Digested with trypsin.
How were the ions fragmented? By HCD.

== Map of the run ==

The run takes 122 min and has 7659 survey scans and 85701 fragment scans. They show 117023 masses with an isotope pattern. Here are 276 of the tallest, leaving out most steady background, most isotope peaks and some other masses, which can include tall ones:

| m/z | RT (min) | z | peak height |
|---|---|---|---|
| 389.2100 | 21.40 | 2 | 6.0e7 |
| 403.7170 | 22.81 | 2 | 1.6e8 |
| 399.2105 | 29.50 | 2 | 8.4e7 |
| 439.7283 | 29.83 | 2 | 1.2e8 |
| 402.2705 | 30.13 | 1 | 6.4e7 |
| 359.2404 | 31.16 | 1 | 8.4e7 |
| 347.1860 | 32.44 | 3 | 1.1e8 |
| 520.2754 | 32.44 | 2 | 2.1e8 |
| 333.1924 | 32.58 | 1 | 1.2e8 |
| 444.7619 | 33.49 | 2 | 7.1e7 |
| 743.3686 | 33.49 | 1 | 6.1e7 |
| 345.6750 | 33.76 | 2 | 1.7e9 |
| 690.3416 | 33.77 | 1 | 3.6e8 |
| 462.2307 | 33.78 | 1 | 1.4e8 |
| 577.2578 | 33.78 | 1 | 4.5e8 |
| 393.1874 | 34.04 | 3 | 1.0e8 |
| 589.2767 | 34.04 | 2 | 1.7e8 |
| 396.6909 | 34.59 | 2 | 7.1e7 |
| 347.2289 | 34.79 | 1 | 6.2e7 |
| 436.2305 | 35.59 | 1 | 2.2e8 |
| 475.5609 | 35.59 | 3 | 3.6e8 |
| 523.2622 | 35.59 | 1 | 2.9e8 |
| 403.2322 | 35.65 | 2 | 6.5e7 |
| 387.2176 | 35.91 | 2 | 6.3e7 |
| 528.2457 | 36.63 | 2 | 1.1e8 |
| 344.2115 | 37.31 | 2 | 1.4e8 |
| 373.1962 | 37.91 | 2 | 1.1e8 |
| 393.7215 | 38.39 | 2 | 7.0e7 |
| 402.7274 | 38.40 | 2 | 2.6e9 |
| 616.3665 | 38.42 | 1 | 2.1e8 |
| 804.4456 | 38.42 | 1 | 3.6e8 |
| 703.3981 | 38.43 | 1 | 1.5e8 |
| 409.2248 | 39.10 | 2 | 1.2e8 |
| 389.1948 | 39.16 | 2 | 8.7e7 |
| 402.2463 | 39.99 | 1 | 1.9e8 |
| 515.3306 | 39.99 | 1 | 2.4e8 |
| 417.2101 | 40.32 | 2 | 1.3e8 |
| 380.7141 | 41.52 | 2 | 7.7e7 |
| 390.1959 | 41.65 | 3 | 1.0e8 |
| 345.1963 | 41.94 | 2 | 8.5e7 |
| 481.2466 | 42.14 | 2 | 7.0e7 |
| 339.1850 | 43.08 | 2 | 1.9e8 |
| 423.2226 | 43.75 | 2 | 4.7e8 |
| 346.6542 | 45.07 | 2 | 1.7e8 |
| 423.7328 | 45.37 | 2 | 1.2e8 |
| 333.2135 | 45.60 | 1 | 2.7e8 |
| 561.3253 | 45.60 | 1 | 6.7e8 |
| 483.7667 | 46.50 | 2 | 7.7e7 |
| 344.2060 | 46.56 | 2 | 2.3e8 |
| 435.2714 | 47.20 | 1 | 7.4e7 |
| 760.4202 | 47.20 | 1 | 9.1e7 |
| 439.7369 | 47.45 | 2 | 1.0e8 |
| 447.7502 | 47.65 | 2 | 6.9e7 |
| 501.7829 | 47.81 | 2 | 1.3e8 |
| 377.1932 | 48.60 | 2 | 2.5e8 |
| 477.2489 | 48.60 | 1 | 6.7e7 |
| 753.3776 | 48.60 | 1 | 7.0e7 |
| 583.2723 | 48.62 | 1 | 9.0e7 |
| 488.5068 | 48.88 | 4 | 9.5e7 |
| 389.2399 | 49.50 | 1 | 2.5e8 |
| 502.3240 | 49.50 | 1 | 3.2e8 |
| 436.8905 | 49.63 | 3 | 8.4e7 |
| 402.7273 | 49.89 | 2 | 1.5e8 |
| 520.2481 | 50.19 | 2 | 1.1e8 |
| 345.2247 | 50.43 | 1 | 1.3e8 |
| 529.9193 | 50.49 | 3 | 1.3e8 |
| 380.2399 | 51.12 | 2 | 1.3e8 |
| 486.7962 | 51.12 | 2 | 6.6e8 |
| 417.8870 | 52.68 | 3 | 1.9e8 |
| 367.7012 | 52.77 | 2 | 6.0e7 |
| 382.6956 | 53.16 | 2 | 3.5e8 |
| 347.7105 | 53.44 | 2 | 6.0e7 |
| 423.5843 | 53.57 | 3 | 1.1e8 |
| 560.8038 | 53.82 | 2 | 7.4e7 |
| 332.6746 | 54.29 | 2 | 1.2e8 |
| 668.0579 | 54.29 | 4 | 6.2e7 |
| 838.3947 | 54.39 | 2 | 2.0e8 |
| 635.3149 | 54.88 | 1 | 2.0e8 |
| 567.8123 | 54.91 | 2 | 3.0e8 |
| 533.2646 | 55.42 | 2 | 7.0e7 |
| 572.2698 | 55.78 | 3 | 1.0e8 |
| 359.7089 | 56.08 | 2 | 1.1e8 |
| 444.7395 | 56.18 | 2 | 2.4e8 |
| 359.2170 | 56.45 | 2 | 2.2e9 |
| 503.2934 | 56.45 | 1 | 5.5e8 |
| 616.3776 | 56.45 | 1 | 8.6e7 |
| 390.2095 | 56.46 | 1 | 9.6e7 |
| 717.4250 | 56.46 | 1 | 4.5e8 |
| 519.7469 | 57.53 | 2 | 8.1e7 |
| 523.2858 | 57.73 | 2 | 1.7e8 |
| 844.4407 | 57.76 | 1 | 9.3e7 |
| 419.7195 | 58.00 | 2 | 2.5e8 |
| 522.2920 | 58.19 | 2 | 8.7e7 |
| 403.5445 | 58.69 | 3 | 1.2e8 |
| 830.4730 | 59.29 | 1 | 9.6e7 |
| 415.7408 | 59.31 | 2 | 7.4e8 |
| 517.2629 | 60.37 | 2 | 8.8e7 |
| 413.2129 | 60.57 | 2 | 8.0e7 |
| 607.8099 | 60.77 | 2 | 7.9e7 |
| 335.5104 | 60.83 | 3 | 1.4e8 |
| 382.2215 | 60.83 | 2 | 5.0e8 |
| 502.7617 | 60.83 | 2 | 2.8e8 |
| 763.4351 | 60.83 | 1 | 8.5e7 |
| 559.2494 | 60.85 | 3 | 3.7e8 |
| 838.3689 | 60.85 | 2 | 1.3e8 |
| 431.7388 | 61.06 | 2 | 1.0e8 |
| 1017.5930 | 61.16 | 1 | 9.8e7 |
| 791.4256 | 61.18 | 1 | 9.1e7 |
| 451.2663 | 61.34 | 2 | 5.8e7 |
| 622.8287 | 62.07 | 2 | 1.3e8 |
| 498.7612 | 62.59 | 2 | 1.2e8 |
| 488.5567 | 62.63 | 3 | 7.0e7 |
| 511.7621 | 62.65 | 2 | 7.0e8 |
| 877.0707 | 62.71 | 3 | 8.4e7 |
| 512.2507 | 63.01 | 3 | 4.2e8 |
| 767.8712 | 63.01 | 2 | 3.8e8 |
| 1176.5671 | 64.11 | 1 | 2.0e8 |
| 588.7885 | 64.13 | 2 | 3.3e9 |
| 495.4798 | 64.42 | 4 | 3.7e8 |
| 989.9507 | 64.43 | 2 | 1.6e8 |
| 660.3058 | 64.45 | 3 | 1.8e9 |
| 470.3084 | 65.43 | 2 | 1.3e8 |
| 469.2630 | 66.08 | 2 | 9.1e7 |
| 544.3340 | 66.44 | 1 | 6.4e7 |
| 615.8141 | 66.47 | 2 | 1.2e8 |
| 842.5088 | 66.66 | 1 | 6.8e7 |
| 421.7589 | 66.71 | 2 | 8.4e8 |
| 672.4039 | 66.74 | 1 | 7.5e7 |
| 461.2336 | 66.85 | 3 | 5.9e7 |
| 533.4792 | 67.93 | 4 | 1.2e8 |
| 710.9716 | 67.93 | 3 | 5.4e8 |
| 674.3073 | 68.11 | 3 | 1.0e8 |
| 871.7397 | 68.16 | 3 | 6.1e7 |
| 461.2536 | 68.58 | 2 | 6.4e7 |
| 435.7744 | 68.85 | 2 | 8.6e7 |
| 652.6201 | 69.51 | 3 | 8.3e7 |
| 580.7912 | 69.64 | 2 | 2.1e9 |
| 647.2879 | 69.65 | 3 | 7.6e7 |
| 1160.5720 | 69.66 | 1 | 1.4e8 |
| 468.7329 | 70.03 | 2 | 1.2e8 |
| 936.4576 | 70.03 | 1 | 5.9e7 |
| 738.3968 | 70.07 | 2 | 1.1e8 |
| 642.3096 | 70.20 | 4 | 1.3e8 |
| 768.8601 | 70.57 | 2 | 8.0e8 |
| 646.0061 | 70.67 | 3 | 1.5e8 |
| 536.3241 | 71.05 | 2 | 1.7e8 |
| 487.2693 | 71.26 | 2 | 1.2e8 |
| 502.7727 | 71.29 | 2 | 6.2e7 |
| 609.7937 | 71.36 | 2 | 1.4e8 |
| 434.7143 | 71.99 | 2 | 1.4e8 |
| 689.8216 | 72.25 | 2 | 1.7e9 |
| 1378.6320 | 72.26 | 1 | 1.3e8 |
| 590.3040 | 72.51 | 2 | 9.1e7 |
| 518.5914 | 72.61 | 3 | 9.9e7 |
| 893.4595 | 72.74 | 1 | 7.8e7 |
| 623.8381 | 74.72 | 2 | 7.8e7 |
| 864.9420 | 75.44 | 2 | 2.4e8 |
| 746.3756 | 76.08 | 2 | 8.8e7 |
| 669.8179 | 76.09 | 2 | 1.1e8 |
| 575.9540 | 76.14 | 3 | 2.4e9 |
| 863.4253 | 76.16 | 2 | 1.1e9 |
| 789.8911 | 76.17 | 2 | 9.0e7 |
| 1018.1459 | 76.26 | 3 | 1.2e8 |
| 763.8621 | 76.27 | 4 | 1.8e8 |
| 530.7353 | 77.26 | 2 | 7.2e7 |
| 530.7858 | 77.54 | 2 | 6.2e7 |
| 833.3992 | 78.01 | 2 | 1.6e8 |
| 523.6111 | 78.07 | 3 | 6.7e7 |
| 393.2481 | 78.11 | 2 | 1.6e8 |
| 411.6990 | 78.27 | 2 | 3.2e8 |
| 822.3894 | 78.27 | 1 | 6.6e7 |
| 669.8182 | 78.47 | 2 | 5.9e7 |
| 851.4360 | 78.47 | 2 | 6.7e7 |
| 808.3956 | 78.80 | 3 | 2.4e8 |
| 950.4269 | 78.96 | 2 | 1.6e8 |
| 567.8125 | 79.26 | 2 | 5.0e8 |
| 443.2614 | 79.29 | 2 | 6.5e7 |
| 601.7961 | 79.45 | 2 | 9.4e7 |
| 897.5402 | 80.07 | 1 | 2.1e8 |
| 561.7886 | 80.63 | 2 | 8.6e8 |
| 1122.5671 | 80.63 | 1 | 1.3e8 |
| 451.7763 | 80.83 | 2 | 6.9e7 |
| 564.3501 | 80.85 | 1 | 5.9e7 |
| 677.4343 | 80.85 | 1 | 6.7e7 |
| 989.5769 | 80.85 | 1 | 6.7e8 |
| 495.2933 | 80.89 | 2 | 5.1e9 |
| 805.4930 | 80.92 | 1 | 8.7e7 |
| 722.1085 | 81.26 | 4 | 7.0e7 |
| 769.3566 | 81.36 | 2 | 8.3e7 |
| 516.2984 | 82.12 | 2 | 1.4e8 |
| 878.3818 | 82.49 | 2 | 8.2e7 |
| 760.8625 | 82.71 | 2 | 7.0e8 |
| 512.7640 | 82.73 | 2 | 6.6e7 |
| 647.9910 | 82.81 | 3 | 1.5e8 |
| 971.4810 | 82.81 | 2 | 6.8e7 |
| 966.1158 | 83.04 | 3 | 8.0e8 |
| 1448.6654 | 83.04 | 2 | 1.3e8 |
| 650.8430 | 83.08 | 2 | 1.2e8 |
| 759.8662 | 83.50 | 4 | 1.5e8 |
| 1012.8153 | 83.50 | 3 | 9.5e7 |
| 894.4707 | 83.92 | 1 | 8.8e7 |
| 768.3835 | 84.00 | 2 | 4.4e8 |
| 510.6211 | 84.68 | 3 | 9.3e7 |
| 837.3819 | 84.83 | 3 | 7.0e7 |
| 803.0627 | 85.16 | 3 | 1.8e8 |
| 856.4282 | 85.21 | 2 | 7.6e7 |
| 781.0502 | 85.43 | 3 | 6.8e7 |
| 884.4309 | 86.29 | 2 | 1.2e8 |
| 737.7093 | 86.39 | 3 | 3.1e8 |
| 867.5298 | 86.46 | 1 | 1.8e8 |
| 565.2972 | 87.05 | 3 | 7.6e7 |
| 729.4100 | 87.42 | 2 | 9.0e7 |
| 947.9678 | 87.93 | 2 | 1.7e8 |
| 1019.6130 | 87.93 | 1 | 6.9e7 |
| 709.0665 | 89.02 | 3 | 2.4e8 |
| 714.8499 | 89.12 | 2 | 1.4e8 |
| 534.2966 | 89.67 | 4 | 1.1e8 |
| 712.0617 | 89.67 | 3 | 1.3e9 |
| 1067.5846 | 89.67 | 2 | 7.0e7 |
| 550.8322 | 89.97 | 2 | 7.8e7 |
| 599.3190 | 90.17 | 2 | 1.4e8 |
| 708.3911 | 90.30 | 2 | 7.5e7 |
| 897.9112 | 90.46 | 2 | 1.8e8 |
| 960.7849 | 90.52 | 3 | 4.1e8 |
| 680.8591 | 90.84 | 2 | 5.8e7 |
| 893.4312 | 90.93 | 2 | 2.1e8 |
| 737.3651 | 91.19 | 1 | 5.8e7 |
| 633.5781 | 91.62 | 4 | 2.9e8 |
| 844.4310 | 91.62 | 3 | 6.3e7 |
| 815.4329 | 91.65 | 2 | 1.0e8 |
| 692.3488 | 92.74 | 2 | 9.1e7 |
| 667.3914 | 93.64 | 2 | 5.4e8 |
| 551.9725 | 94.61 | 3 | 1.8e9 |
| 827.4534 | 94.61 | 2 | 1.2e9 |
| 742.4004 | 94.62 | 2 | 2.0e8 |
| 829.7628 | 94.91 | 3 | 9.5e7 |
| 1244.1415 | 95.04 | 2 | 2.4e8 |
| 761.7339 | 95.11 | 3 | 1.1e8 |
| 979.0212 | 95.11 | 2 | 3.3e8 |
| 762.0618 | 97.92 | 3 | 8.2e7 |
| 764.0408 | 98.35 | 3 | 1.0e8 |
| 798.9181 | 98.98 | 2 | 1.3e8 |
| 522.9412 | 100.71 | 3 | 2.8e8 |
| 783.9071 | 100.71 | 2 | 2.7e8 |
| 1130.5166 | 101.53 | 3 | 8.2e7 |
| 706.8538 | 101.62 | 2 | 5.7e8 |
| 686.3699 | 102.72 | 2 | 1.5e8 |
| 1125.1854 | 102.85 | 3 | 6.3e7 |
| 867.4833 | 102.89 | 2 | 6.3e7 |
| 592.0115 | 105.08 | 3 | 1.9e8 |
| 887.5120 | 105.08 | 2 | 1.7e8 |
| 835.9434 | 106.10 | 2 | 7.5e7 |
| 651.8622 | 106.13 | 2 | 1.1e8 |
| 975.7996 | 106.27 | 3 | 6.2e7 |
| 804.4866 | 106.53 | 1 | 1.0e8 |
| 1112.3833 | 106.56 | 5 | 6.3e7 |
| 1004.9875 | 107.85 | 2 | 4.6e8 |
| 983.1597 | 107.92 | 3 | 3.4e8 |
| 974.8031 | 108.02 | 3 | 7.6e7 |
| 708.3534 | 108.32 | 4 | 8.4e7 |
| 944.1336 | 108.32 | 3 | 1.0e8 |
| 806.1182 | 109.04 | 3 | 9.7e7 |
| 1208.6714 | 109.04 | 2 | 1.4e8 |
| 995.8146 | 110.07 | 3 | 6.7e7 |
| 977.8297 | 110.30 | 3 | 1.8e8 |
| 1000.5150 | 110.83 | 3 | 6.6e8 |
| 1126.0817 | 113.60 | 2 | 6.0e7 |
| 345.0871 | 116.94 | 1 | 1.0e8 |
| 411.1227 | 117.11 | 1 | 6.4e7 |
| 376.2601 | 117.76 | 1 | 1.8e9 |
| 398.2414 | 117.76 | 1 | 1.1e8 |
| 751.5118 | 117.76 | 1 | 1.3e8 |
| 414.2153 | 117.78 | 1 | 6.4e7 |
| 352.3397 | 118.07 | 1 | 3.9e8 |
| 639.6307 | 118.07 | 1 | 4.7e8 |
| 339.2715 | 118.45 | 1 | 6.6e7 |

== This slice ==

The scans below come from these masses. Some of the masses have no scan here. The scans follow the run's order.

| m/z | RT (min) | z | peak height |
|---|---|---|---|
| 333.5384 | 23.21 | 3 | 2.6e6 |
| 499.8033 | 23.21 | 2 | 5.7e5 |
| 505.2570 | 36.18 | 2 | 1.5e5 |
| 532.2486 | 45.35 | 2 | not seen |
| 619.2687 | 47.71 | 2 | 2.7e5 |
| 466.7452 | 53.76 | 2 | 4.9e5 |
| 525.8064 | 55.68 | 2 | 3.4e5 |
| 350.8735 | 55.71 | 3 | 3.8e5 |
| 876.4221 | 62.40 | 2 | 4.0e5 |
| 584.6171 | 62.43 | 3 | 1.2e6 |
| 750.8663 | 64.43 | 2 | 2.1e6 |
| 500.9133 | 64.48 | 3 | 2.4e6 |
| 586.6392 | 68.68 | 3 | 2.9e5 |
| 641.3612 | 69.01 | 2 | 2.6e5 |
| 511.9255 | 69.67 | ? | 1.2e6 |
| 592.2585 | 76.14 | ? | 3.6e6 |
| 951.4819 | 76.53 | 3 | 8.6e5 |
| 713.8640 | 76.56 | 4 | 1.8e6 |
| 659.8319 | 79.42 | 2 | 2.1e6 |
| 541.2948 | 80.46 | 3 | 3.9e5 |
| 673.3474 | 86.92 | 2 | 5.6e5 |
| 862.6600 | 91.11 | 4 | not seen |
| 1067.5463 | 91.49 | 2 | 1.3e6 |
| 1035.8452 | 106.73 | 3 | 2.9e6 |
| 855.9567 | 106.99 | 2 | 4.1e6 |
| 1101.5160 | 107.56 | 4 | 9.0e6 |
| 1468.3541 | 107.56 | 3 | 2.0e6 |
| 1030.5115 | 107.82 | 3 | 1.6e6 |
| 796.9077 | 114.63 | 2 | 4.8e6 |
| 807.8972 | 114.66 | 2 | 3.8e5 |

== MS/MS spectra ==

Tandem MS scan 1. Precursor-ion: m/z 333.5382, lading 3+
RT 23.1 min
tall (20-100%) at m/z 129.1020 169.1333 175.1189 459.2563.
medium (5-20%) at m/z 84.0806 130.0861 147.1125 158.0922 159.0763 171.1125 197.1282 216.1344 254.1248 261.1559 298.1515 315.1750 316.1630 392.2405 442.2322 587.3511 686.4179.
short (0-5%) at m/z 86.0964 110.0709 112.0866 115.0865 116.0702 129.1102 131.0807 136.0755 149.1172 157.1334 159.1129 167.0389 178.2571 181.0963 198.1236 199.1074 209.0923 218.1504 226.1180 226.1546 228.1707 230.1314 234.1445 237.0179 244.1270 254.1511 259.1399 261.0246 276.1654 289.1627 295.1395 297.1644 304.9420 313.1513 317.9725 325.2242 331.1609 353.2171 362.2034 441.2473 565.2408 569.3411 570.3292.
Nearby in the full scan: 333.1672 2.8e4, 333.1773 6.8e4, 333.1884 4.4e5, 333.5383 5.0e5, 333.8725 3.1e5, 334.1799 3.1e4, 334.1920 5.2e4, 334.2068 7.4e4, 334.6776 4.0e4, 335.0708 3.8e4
Putative peptide: SKPVKPTNK (confidence 0.99)
Interpreted peaks:
147.1125	y1 +K
261.1559	y2 +N
131.0807	y2²⁺
362.2034	y3 +T
459.2563	y4 +P
230.1314	y4²⁺
587.3511	y5 +K
686.4179	y6 +V
392.2405	y7²⁺ +P
216.1344	b2 +SK
129.1020	y1-H2O
130.0861	y1-NH3
244.1270	y2-NH3
441.2473	y4-H2O
442.2322	y4-NH3
569.3411	y5-H2O
570.3292	y5-NH3
198.1236	b2-H2O
199.1074	b2-NH3
295.1395	int PTN-H2O
313.1513	int PTN
325.2242	int KPV
84.0806	immonium K-NH3

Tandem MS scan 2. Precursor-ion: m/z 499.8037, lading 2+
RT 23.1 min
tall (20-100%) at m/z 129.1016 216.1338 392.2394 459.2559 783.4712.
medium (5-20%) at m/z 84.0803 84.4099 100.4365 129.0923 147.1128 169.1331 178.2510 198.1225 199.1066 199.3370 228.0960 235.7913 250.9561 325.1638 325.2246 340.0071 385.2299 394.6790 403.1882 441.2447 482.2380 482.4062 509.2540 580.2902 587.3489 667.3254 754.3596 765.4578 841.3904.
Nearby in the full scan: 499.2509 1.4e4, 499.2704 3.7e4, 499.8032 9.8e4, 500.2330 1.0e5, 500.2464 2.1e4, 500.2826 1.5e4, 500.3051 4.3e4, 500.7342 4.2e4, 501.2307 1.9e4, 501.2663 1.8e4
The same neutral mass as scan 1, in a different charge state and at about the same time. The peaks in common include scan 1's b2, y1, y4, y5 and y7²⁺.
Putative peptide: SKPVKPTNK (confidence 0.98)
Interpreted peaks:
147.1128	y1 +K
459.2559	y4 +PTN
587.3489	y5 +K
783.4712	y7 +PV
392.2394	y7²⁺
216.1338	b2 +SK
129.1016	y1-H2O
441.2447	y4-H2O
765.4578	y7-H2O
198.1225	b2-H2O
199.1066	b2-NH3
325.2246	int KPV
84.0803	immonium K-NH3
Another precursor seems to contribute: ASSSSASSSTK (2+), giving y5 509.2540, y6 580.2902, y7 667.3254, y8 754.3596, y9 841.3904

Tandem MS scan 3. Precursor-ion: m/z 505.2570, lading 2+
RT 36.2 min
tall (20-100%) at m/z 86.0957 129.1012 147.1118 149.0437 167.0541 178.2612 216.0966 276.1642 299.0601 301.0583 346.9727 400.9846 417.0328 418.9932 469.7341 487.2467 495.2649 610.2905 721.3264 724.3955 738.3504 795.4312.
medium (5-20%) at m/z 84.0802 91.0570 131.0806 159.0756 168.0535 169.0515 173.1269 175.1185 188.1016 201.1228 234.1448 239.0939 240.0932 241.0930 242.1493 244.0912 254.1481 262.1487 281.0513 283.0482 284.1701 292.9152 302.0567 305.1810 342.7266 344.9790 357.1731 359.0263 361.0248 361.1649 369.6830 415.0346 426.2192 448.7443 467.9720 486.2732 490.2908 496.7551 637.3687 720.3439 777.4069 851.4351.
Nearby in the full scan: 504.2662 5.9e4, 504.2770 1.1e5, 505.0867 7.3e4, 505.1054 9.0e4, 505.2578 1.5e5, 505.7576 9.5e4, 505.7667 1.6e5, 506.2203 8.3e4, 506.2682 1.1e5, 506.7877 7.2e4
Putative peptide: ASIQDPNHK (confidence 0.99)
Interpreted peaks:
147.1118	y1 +K
284.1701	y2 +H
495.2649	y4 +PN
610.2905	y5 +D
738.3504	y6 +Q
851.4351	y7 +I
426.2192	y7²⁺
469.7341	y8²⁺ +S
159.0756	b2 +AS
129.1012	y1-H2O
720.3439	y6-H2O
721.3264	y6-NH3
361.1649	y6-NH3²⁺
254.1481	b3-H2O
131.0806	a2
357.1731	int IQD
84.0802	immonium K-NH3
86.0957	immonium L/I

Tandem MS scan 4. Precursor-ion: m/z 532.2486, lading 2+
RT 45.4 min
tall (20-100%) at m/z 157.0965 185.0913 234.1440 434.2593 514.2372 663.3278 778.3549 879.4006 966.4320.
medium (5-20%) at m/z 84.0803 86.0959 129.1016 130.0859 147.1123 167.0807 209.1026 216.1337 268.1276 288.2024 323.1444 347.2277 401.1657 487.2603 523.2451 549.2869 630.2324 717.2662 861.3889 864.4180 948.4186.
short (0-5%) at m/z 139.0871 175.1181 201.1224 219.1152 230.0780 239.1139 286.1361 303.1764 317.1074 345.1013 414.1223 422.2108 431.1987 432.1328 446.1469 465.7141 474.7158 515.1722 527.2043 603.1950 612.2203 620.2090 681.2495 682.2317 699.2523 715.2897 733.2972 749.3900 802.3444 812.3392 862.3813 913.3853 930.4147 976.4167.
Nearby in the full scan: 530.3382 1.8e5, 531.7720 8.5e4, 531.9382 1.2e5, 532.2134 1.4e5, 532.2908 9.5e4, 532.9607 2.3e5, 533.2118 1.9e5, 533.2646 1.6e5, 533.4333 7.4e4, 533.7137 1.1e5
Putative peptide: PSTDNDSISK (confidence 0.99)
Interpreted peaks:
147.1123	y1 +K
234.1440	y2 +S
347.2277	y3 +I
434.2593	y4 +S
549.2869	y5 +D
663.3278	y6 +N
778.3549	y7 +D
879.4006	y8 +T
966.4320	y9 +S
185.0913	b2 +PS
286.1361	b3 +T
401.1657	b4 +D
630.2324	b6 +ND
717.2662	b7 +S
129.1016	y1-H2O
130.0859	y1-NH3
216.1337	y2-H2O
861.3889	y8-H2O
862.3813	y8-NH3
431.1987	y8-H2O²⁺
948.4186	y9-H2O
474.7158	y9-H2O²⁺
167.0807	b2-H2O
268.1276	b3-H2O
612.2203	b6-H2O
699.2523	b7-H2O
812.3392	b8-H2O
157.0965	a2
523.2451	p-H2O²⁺
201.1224	int SI
230.0780	int DN
317.1074	int NDS
345.1013	int DND
432.1328	int DNDS
446.1469	int TDND
84.0803	immonium K-NH3
86.0959	immonium L/I

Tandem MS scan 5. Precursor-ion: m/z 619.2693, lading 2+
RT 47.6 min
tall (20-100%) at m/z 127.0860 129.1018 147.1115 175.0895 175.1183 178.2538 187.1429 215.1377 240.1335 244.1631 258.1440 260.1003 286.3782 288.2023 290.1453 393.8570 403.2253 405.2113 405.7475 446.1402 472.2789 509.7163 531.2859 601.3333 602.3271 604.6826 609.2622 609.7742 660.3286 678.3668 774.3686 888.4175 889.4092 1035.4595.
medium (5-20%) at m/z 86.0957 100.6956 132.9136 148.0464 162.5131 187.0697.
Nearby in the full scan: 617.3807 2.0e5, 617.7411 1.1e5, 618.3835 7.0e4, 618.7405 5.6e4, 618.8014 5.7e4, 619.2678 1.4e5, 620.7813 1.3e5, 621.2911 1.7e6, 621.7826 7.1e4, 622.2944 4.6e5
Putative peptide: AMM[+15.9949]NNEQIDR (confidence 0.98)
Interpreted peaks:
175.1183	y1 +R
290.1453	y2 +D
403.2253	y3 +I
531.2859	y4 +Q
660.3286	y5 +E
774.3686	y6 +N
888.4175	y7 +N
1035.4595	y8 +M[+15.9949]
509.7163	y8-NH3²⁺
175.0895	a2
86.0957	immonium L/I

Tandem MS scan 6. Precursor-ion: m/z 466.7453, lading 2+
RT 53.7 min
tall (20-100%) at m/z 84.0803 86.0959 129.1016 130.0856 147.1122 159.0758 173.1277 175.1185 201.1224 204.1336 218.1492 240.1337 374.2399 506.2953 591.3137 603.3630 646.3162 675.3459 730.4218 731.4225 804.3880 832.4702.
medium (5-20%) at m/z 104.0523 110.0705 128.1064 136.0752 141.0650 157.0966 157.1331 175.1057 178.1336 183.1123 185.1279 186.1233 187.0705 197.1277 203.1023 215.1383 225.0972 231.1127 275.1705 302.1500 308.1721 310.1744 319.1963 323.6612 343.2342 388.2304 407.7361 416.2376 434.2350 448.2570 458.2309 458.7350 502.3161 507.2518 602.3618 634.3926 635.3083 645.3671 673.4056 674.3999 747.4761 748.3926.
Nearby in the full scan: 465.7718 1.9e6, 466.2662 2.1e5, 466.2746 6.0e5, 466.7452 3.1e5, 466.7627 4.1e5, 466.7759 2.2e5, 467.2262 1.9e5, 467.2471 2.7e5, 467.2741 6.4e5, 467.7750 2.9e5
Putative peptide: KEWDVAGK (confidence 0.99)
Interpreted peaks:
147.1122	y1 +K
204.1336	y2 +G
275.1705	y3 +A
374.2399	y4 +V
675.3459	y6 +WD
804.3880	y7 +E
129.1016	y1-H2O
130.0856	y1-NH3
186.1233	y2-H2O
240.1337	b2-H2O
458.2309	p-NH3²⁺
84.0803	immonium K-NH3
458.7350	p-NH3²⁺ 13C

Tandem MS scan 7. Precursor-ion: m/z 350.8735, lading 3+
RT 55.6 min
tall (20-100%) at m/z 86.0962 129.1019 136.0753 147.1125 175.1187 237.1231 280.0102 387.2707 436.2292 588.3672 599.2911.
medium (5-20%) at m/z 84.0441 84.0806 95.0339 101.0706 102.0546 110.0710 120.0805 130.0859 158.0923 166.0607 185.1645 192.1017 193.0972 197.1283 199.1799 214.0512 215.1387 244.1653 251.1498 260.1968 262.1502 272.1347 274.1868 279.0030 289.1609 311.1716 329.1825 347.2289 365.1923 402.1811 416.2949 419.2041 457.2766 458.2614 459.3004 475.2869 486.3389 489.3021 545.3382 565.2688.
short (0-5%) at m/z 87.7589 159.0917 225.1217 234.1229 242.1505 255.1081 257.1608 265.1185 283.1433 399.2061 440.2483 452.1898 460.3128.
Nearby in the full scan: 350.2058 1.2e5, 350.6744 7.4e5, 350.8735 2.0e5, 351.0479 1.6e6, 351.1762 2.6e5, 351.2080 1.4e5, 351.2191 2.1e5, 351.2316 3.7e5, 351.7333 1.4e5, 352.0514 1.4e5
Putative peptide: IHNAEVLVR (confidence 0.99)
Interpreted peaks:
175.1187	y1 +R
274.1868	y2 +V
387.2707	y3 +L
486.3389	y4 +V
251.1498	b2 +IH
365.1923	b3 +N
436.2292	b4 +A
565.2688	b5 +E
158.0923	y1-NH3
257.1608	y2-NH3
419.2041	b4-NH3
452.1898	int HNAE
84.0441	immonium E-H2O
86.0962	immonium L/I
102.0546	immonium E
110.0710	immonium H

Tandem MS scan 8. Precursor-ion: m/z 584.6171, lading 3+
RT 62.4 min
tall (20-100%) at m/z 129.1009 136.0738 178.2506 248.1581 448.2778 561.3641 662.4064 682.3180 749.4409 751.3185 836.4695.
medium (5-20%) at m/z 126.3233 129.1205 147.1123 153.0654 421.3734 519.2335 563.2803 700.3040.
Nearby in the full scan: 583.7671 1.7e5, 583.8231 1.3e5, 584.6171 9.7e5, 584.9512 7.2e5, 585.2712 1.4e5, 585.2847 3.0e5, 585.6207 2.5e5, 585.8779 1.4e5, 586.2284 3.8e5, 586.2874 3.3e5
Putative peptide: SKDSTYSM[+15.9949]SSTLSLTK (confidence 0.99)
Interpreted peaks:
147.1123	y1 +K
248.1581	y2 +T
448.2778	y4 +SL
561.3641	y5 +L
662.4064	y6 +T
749.4409	y7 +S
836.4695	y8 +S
519.2335	b5
129.1009	y1-H2O
751.3185	b7-H2O
563.2803	p-CH4SO³⁺
136.0738	immonium Y

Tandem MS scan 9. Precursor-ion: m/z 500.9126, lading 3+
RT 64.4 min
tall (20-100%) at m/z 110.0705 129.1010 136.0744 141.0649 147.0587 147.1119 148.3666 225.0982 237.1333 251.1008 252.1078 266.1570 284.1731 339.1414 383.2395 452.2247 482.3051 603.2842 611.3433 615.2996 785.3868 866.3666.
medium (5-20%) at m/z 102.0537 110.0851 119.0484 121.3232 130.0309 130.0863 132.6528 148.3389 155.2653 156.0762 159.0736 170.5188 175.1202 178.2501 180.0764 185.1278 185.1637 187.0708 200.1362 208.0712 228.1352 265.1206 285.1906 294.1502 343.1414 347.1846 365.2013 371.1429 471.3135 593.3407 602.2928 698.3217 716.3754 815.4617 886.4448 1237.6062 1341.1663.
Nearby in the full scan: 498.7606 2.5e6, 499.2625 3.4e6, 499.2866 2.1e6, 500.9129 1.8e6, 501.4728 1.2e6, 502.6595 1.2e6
Putative peptide: SHNLYTC[+71.0371]EVVHK (confidence 0.90)
Interpreted peaks:
147.1119	y1 +K
284.1731	y2 +H
383.2395	y3 +V
482.3051	y4 +V
611.3433	y5 +E
785.3868	y6 +C[+71.0371]
886.4448	y7 +T
225.0982	b2 +SH
339.1414	b3 +N
452.2247	b4 +L
615.2996	b5 +Y
129.1010	y1-H2O
130.0863	y1-NH3
593.3407	y5-H2O
698.3217	b6-H2O
228.1352	int NL
237.1333	int VH
252.1078	int HN
102.0537	immonium E
110.0705	immonium H
136.0744	immonium Y

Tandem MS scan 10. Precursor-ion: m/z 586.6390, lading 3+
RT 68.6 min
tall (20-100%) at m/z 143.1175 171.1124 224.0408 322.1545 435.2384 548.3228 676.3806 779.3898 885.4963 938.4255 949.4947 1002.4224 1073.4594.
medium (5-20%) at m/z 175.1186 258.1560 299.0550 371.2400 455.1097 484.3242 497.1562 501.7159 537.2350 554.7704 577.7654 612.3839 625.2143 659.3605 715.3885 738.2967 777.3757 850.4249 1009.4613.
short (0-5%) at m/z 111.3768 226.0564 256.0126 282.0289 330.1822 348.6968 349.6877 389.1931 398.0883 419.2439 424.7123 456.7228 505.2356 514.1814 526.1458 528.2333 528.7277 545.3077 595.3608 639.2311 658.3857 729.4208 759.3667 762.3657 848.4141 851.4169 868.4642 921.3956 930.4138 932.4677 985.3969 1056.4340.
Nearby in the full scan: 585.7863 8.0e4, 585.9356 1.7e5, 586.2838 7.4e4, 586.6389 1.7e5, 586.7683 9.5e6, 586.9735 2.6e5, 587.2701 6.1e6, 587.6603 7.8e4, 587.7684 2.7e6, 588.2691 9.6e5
Putative peptide: AAQTDKDEAVALEIQR (confidence 0.60)
Interpreted peaks:
175.1186	y1 +R
545.3077	y4 +EIQ
658.3857	y5 +L
729.4208	y6 +A
930.4138	b9

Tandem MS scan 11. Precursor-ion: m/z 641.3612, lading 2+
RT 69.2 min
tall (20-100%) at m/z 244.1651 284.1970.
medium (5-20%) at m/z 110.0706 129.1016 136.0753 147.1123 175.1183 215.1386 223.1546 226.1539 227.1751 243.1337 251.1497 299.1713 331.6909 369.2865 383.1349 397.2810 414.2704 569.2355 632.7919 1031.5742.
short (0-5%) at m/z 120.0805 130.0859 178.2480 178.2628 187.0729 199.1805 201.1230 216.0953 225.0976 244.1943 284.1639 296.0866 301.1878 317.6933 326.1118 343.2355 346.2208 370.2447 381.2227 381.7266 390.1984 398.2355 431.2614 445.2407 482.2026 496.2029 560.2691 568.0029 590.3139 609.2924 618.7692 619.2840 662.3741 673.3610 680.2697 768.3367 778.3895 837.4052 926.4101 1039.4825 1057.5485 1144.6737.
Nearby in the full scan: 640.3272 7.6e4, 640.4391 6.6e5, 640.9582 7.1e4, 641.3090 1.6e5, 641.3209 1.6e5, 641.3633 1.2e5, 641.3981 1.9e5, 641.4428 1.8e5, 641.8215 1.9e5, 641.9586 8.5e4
Putative peptide: HIITLNSINEK (confidence 0.90)
Interpreted peaks:
147.1123	y1 +K
390.1984	y3 +NE
590.3139	y5 +SI
1031.5742	y9
251.1497	b2 +HI
129.1016	y1-H2O
130.0859	y1-NH3
346.2208	b3-H2O
381.2227	b7-H2O²⁺
223.1546	a2
110.0706	immonium H

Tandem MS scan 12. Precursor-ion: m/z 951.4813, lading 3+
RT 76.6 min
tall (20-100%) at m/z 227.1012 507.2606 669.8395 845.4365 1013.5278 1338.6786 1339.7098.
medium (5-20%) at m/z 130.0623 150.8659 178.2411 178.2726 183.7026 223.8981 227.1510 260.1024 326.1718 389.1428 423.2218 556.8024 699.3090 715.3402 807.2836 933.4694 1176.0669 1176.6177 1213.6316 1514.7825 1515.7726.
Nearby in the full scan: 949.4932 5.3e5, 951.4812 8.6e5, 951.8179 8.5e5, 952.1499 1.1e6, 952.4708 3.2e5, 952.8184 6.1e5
Putative peptide: GMAELNVQESKVEVPEVPAPTKNEEK (confidence 0.90)
Interpreted peaks:
845.4365	y7
423.2218	y7²⁺
1013.5278	y9 +PA
507.2606	y9²⁺
556.8024	y10²⁺ +V
1338.6786	y12 +PE
669.8395	y12²⁺
260.1024	b3 +GMA
389.1428	b4 +E
715.3402	b7 +LNV
227.1012	int PE

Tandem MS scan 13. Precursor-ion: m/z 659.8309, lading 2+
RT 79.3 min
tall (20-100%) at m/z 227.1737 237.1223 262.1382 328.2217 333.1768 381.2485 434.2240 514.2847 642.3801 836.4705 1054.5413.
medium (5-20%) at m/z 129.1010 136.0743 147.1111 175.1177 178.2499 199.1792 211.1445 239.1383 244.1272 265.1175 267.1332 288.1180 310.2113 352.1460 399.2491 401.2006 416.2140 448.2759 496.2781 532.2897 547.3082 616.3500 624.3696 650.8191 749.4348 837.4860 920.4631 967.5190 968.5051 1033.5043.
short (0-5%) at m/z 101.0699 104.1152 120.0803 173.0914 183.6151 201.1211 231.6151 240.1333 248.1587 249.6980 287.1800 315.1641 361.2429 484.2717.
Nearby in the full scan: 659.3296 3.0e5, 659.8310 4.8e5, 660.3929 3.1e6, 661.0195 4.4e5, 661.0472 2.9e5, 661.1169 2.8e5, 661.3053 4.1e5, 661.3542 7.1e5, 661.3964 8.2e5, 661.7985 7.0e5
Relative to scan 8, the neutral mass is about 433.18 Da lighter. Shared peaks include that scan's y1, y2, y4, y7 and y8.
Putative peptide: TYSMSSTLSLTK (confidence 0.99)
Interpreted peaks:
147.1111	y1 +K
248.1587	y2 +T
361.2429	y3 +L
448.2759	y4 +S
749.4348	y7 +STL
836.4705	y8 +S
967.5190	y9 +M
1054.5413	y10 +S
265.1175	b2 +TY
352.1460	b3 +S
129.1010	y1-H2O
237.1223	a2
650.8191	p-H2O²⁺
136.0743	immonium Y

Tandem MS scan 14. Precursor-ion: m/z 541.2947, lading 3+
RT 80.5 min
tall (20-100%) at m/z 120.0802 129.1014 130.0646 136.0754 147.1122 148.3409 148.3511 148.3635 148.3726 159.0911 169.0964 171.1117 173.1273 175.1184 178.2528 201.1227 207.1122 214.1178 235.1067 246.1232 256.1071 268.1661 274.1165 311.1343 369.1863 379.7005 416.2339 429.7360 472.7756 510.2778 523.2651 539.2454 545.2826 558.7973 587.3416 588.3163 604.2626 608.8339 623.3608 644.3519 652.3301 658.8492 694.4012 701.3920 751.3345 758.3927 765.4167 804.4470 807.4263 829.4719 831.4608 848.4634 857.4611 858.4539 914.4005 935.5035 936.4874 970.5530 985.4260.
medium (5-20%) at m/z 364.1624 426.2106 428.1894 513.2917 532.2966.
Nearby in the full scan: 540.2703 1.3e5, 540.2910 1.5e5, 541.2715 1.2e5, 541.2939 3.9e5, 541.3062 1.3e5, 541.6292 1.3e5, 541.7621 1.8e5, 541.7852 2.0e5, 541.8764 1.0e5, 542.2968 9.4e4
Putative peptide: RPYQVNVLIGGYDK (confidence 0.99)
Interpreted peaks:
147.1122	y1 +K
539.2454	y5
652.3301	y6 +I
765.4167	y7 +L
545.2826	b4
644.3519	b5 +V
758.3927	b6 +N
379.7005	b6²⁺
857.4611	b7 +V
970.5530	b8 +L
129.1014	y1-H2O
829.4719	a7
136.0754	immonium Y

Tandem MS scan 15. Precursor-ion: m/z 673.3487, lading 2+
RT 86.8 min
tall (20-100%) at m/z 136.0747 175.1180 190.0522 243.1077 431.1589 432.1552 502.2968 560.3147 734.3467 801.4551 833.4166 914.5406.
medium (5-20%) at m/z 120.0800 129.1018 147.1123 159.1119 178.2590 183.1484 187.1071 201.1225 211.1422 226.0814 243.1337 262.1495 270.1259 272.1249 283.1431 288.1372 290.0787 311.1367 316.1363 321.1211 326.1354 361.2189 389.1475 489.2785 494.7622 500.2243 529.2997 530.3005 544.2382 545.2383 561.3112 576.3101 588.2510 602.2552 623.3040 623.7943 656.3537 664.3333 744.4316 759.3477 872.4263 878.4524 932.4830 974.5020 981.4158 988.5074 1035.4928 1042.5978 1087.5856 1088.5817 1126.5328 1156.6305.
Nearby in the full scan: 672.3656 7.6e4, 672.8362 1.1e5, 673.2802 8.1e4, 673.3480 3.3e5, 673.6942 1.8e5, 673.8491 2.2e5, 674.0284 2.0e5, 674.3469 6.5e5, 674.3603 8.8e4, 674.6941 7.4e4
Putative peptide: [+42.0106]-M[+15.9949]NQLGALAQVSR (confidence 0.99)
Interpreted peaks:
175.1180	y1 +R
262.1495	y2 +S
361.2189	y3 +V
489.2785	y4 +Q
560.3147	y5 +A
744.4316	y7 +AL
801.4551	y8 +G
914.5406	y9 +L
1042.5978	y10 +Q
1156.6305	y11 +N
190.0522	b1 +[+42.0106]-M[+15.9949]
432.1552	b3 +NQ
545.2383	b4 +L
602.2552	b5 +G
664.3333	p-H2O²⁺

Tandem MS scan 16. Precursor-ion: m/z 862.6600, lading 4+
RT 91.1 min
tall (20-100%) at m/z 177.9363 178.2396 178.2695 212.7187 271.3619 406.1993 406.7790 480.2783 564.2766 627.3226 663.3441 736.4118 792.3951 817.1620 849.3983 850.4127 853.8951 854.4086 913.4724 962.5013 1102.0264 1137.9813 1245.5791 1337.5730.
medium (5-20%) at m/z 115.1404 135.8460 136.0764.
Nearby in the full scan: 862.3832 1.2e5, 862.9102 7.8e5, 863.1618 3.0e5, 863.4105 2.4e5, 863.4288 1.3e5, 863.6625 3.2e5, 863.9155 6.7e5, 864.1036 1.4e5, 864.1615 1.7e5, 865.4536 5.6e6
Putative peptide: VSHGVFEGSSEEPAALM[+15.9949]NHDYIVLGEVYPER (confidence 0.60)
Interpreted peaks:
564.2766	y4
663.3441	y5 +V
792.3951	y6 +E
849.3983	y7 +G
962.5013	y8 +L
1102.0264	y19²⁺
627.3226	b6
136.0764	immonium Y

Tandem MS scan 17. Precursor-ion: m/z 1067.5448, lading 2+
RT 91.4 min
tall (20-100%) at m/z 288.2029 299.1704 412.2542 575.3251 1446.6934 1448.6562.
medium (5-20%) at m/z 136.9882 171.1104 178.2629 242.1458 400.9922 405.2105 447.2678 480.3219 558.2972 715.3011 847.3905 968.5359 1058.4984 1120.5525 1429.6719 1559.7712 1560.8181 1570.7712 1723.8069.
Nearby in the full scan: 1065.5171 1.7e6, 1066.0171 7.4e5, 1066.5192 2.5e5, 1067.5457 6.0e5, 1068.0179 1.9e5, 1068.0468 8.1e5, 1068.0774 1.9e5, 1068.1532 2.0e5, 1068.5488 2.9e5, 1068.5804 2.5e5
Putative peptide: GIQIYIPTQC[+71.0371]VNQSELEK (confidence 0.90)
Interpreted peaks:
1120.5525	y9
1446.6934	y12 +PTQ
1559.7712	y13 +I
171.1104	b2 +GI
299.1704	b3 +Q
412.2542	b4 +I
575.3251	b5 +Y
1429.6719	y12-NH3
558.2972	b5-NH3
405.2105	int QIY

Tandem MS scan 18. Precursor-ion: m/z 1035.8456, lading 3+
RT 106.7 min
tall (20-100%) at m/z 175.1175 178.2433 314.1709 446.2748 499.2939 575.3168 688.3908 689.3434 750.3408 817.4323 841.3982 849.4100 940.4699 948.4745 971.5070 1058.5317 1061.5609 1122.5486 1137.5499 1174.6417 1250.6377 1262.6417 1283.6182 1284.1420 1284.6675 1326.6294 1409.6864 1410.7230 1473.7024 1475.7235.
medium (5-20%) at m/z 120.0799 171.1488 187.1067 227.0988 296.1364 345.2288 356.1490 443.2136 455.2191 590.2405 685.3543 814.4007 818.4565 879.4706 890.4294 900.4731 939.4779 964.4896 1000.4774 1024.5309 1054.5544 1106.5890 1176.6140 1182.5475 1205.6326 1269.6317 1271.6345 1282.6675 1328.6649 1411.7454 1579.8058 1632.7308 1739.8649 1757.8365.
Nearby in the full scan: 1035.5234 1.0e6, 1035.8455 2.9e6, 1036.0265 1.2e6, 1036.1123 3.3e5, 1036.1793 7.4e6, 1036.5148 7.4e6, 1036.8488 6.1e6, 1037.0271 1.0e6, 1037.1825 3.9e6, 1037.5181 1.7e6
Putative peptide: ASHPELDVVLIQGDSAFGFSAM[+15.9949]EIETAVR (confidence 0.99)
Interpreted peaks:
175.1175	y1 +R
345.2288	y3 +AV
446.2748	y4 +T
575.3168	y5 +E
688.3908	y6 +I
817.4323	y7 +E
964.4896	y8 +M[+15.9949]
1122.5486	y10 +SA
1269.6317	y11 +F
1326.6294	y12 +G
1473.7024	y13 +F
296.1364	b3 +ASH
750.3408	b7
849.4100	b8 +V
948.4745	b9 +V
1061.5609	b10 +L
1174.6417	b11 +I
900.4731	y8-CH4SO
1262.6417	y12-CH4SO
1284.1420	y24-NH3²⁺
314.1709	int DVV
120.0799	immonium F

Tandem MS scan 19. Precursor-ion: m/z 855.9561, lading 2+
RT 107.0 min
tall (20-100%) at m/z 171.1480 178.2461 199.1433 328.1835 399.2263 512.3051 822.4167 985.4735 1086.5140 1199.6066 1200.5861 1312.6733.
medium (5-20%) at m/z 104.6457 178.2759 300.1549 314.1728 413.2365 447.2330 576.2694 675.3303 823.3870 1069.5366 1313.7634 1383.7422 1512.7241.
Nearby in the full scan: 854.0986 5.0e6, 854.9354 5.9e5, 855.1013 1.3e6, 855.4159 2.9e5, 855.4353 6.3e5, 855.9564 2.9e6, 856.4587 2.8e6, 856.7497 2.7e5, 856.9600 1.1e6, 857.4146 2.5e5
Putative peptide: VVEALLTYFVETGNR (confidence 0.99)
Interpreted peaks:
447.2330	y4
576.2694	y5 +E
675.3303	y6 +V
822.4167	y7 +F
985.4735	y8 +Y
1086.5140	y9 +T
1199.6066	y10 +L
1312.6733	y11 +L
1383.7422	y12 +A
199.1433	b2 +VV
328.1835	b3 +E
399.2263	b4 +A
512.3051	b5 +L
171.1480	a2
300.1549	int VEA
413.2365	int VEAL

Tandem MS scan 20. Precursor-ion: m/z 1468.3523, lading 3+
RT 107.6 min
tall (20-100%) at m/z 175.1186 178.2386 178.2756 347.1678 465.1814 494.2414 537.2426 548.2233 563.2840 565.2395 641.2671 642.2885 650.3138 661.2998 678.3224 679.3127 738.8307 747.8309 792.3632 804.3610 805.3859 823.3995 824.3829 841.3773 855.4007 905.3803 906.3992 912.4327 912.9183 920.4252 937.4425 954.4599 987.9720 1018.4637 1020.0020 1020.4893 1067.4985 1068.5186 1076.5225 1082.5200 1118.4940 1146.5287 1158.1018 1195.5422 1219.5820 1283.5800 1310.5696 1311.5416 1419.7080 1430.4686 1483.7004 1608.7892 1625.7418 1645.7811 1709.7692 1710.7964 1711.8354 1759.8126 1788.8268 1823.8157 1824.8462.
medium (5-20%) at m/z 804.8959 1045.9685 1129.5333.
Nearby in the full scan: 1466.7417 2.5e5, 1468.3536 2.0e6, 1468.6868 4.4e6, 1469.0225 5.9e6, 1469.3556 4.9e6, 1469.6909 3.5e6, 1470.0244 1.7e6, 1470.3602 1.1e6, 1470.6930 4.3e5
Putative peptide: DPQSHLNQFQDTTIYWDYLTLNPESIHQITYM[+15.9949]FGDR (confidence 0.99)
Interpreted peaks:
175.1186	y1 +R
347.1678	y3 +GD
494.2414	y4 +F
641.2671	y5 +M[+15.9949]
905.3803	y7 +TY
1018.4637	y8 +I
1146.5287	y9 +Q
1283.5800	y10 +H
642.2885	y10²⁺
1483.7004	y12 +SI
1709.7692	y14 +PE
855.4007	y14²⁺
1823.8157	y15 +N
912.4327	y15²⁺
565.2395	b5
678.3224	b6 +L
792.3632	b7 +N
920.4252	b8 +Q
1067.4985	b9 +F
1195.5422	b10 +Q
1310.5696	b11 +D
1625.7418	b14 +TTI
1788.8268	b15 +Y
987.9720	b16²⁺ +W
1082.5200	y9-CH4SO
1219.5820	y10-CH4SO
1419.7080	y12-CH4SO
823.3995	y14-CH4SO²⁺
661.2998	b6-NH3
747.8309	b13-H2O²⁺
804.3610	b14-H2O²⁺
1118.4940	b18-NH3²⁺
537.2426	a5

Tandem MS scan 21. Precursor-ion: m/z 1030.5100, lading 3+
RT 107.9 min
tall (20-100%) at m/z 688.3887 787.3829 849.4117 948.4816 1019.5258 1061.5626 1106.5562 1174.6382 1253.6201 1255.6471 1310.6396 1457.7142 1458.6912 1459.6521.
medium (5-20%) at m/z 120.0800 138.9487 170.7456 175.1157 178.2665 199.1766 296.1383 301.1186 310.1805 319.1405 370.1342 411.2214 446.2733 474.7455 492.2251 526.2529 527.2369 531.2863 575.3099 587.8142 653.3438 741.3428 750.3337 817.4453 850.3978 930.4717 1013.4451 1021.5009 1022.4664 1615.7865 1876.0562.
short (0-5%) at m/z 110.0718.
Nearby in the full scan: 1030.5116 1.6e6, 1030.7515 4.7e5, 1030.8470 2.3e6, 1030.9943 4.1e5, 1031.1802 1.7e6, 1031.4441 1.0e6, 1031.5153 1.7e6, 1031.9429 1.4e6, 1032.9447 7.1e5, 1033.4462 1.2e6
Compared with scan 18, this peptide measures about 16.01 Da lighter. Shared peaks include scan 18's b9, b10, b11, y1, y4, y5, y6 and y7. Moved by the same mass: that scan's y10 to 1106.5562, y11 to 1253.6201, y12 to 1310.6396, y13 to 1457.7142.
Putative peptide: ASHPELDVVLIQGDSAFGFSAMEIETAVR (confidence 0.99)
Interpreted peaks:
175.1157	y1 +R
446.2733	y4 +TAV
575.3099	y5 +E
688.3887	y6 +I
817.4453	y7 +E
1019.5258	y9 +AM
1106.5562	y10 +S
1253.6201	y11 +F
1310.6396	y12 +G
1457.7142	y13 +F
1615.7865	y15 +SA
296.1383	b3 +ASH
750.3337	b7
849.4117	b8 +V
948.4816	b9 +V
474.7455	b9²⁺
1061.5626	b10 +L
531.2863	b10²⁺
1174.6382	b11 +I
930.4717	b9-H2O
110.0718	immonium H
120.0800	immonium F

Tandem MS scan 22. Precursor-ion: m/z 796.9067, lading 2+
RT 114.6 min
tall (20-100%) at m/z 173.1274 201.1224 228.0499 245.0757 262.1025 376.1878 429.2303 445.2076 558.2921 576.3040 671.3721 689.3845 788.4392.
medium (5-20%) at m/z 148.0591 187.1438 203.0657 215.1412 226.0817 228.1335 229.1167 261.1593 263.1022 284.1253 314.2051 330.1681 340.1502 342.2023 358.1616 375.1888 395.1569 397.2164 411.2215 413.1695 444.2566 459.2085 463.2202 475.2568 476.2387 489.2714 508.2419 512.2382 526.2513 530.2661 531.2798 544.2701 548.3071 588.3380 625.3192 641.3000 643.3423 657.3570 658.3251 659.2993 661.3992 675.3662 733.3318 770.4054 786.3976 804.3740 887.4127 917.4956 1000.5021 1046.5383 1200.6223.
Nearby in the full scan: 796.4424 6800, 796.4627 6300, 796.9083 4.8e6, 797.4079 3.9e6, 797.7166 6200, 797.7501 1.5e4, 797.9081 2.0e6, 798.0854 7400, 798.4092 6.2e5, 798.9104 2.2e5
Putative peptide: SLIDFLVEEATLNE (confidence 0.99)
Interpreted peaks:
148.0591	y1 +E
262.1025	y2 +N
375.1888	y3 +L
476.2387	y4 +T
201.1224	b2 +SL
314.2051	b3 +I
429.2303	b4 +D
576.3040	b5 +F
689.3845	b6 +L
917.4956	b8 +VE
1046.5383	b9 +E
245.0757	y2-NH3
358.1616	y3-NH3
459.2085	y4-NH3
659.2993	y6-NH3
887.4127	y8-NH3
1000.5021	y9-NH3
411.2215	b4-H2O
558.2921	b5-H2O
671.3721	b6-H2O
1200.6223	b11-H2O
173.1274	a2
548.3071	a5
228.1335	int LN
229.1167	int ID
261.1593	int FL
263.1022	int DF
342.2023	int LID
376.1878	int IDF
475.2568	int DFLV
489.2714	int LIDF

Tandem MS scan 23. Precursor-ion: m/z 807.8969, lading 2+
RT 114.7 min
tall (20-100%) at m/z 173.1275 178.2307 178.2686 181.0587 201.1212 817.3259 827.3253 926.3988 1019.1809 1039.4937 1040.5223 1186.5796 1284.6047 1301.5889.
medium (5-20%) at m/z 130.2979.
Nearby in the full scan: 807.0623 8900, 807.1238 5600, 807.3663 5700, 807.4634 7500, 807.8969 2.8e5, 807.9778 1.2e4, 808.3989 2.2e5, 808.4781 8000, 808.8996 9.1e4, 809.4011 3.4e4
Putative peptide: SLIDFLVEEATLNE with a sodium ion in place of a proton (+21.982 Da) (unlocalised) (confidence 0.40)
Interpreted peaks:
827.3253	y7
926.3988	y8 +V
1039.4937	y9 +L
1186.5796	y10 +F
1301.5889	y11 +D
201.1212	b2 +SL
173.1275	a2

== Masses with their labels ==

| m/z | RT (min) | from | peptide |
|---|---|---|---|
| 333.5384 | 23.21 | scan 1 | SKPVKPTNK |
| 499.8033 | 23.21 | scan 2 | SKPVKPTNK |
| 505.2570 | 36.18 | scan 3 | ASIQDPNHK |
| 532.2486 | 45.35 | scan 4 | PSTDNDSISK |
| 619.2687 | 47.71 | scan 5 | AMM[+15.9949]NNEQIDR |
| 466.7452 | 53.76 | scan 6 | KEWDVAGK |
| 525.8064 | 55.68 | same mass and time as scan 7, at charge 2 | IHNAEVLVR |
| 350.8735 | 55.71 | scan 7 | IHNAEVLVR |
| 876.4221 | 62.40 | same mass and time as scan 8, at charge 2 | SKDSTYSM[+15.9949]SSTLSLTK |
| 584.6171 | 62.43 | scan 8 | SKDSTYSM[+15.9949]SSTLSLTK |
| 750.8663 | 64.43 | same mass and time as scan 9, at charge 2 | SHNLYTC[+71.0371]EVVHK |
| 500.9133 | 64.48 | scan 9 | SHNLYTC[+71.0371]EVVHK |
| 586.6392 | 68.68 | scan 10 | AAQTDKDEAVALEIQR (uncertain) |
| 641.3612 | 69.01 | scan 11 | HIITLNSINEK |
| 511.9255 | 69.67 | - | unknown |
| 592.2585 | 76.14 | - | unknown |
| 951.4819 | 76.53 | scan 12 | GMAELNVQESKVEVPEVPAPTKNEEK |
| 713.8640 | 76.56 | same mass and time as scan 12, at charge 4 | GMAELNVQESKVEVPEVPAPTKNEEK |
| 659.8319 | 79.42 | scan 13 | TYSMSSTLSLTK |
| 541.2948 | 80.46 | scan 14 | RPYQVNVLIGGYDK |
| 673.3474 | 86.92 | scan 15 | [+42.0106]-M[+15.9949]NQLGALAQVSR |
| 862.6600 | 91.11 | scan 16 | VSHGVFEGSSEEPAALM[+15.9949]NHDYIVLGEVYPER (uncertain) |
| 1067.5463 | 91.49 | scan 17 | GIQIYIPTQC[+71.0371]VNQSELEK |
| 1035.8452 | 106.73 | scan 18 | ASHPELDVVLIQGDSAFGFSAM[+15.9949]EIETAVR |
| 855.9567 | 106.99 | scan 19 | VVEALLTYFVETGNR |
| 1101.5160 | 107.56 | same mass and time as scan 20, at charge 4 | DPQSHLNQFQDTTIYWDYLTLNPESIHQITYM[+15.9949]FGDR |
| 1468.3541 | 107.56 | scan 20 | DPQSHLNQFQDTTIYWDYLTLNPESIHQITYM[+15.9949]FGDR |
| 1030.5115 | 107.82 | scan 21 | ASHPELDVVLIQGDSAFGFSAMEIETAVR |
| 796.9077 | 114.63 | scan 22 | SLIDFLVEEATLNE |
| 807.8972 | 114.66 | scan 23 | SLIDFLVEEATLNE plus a sodium ion in place of a proton (+21.982 Da), site not determined (only a guess) |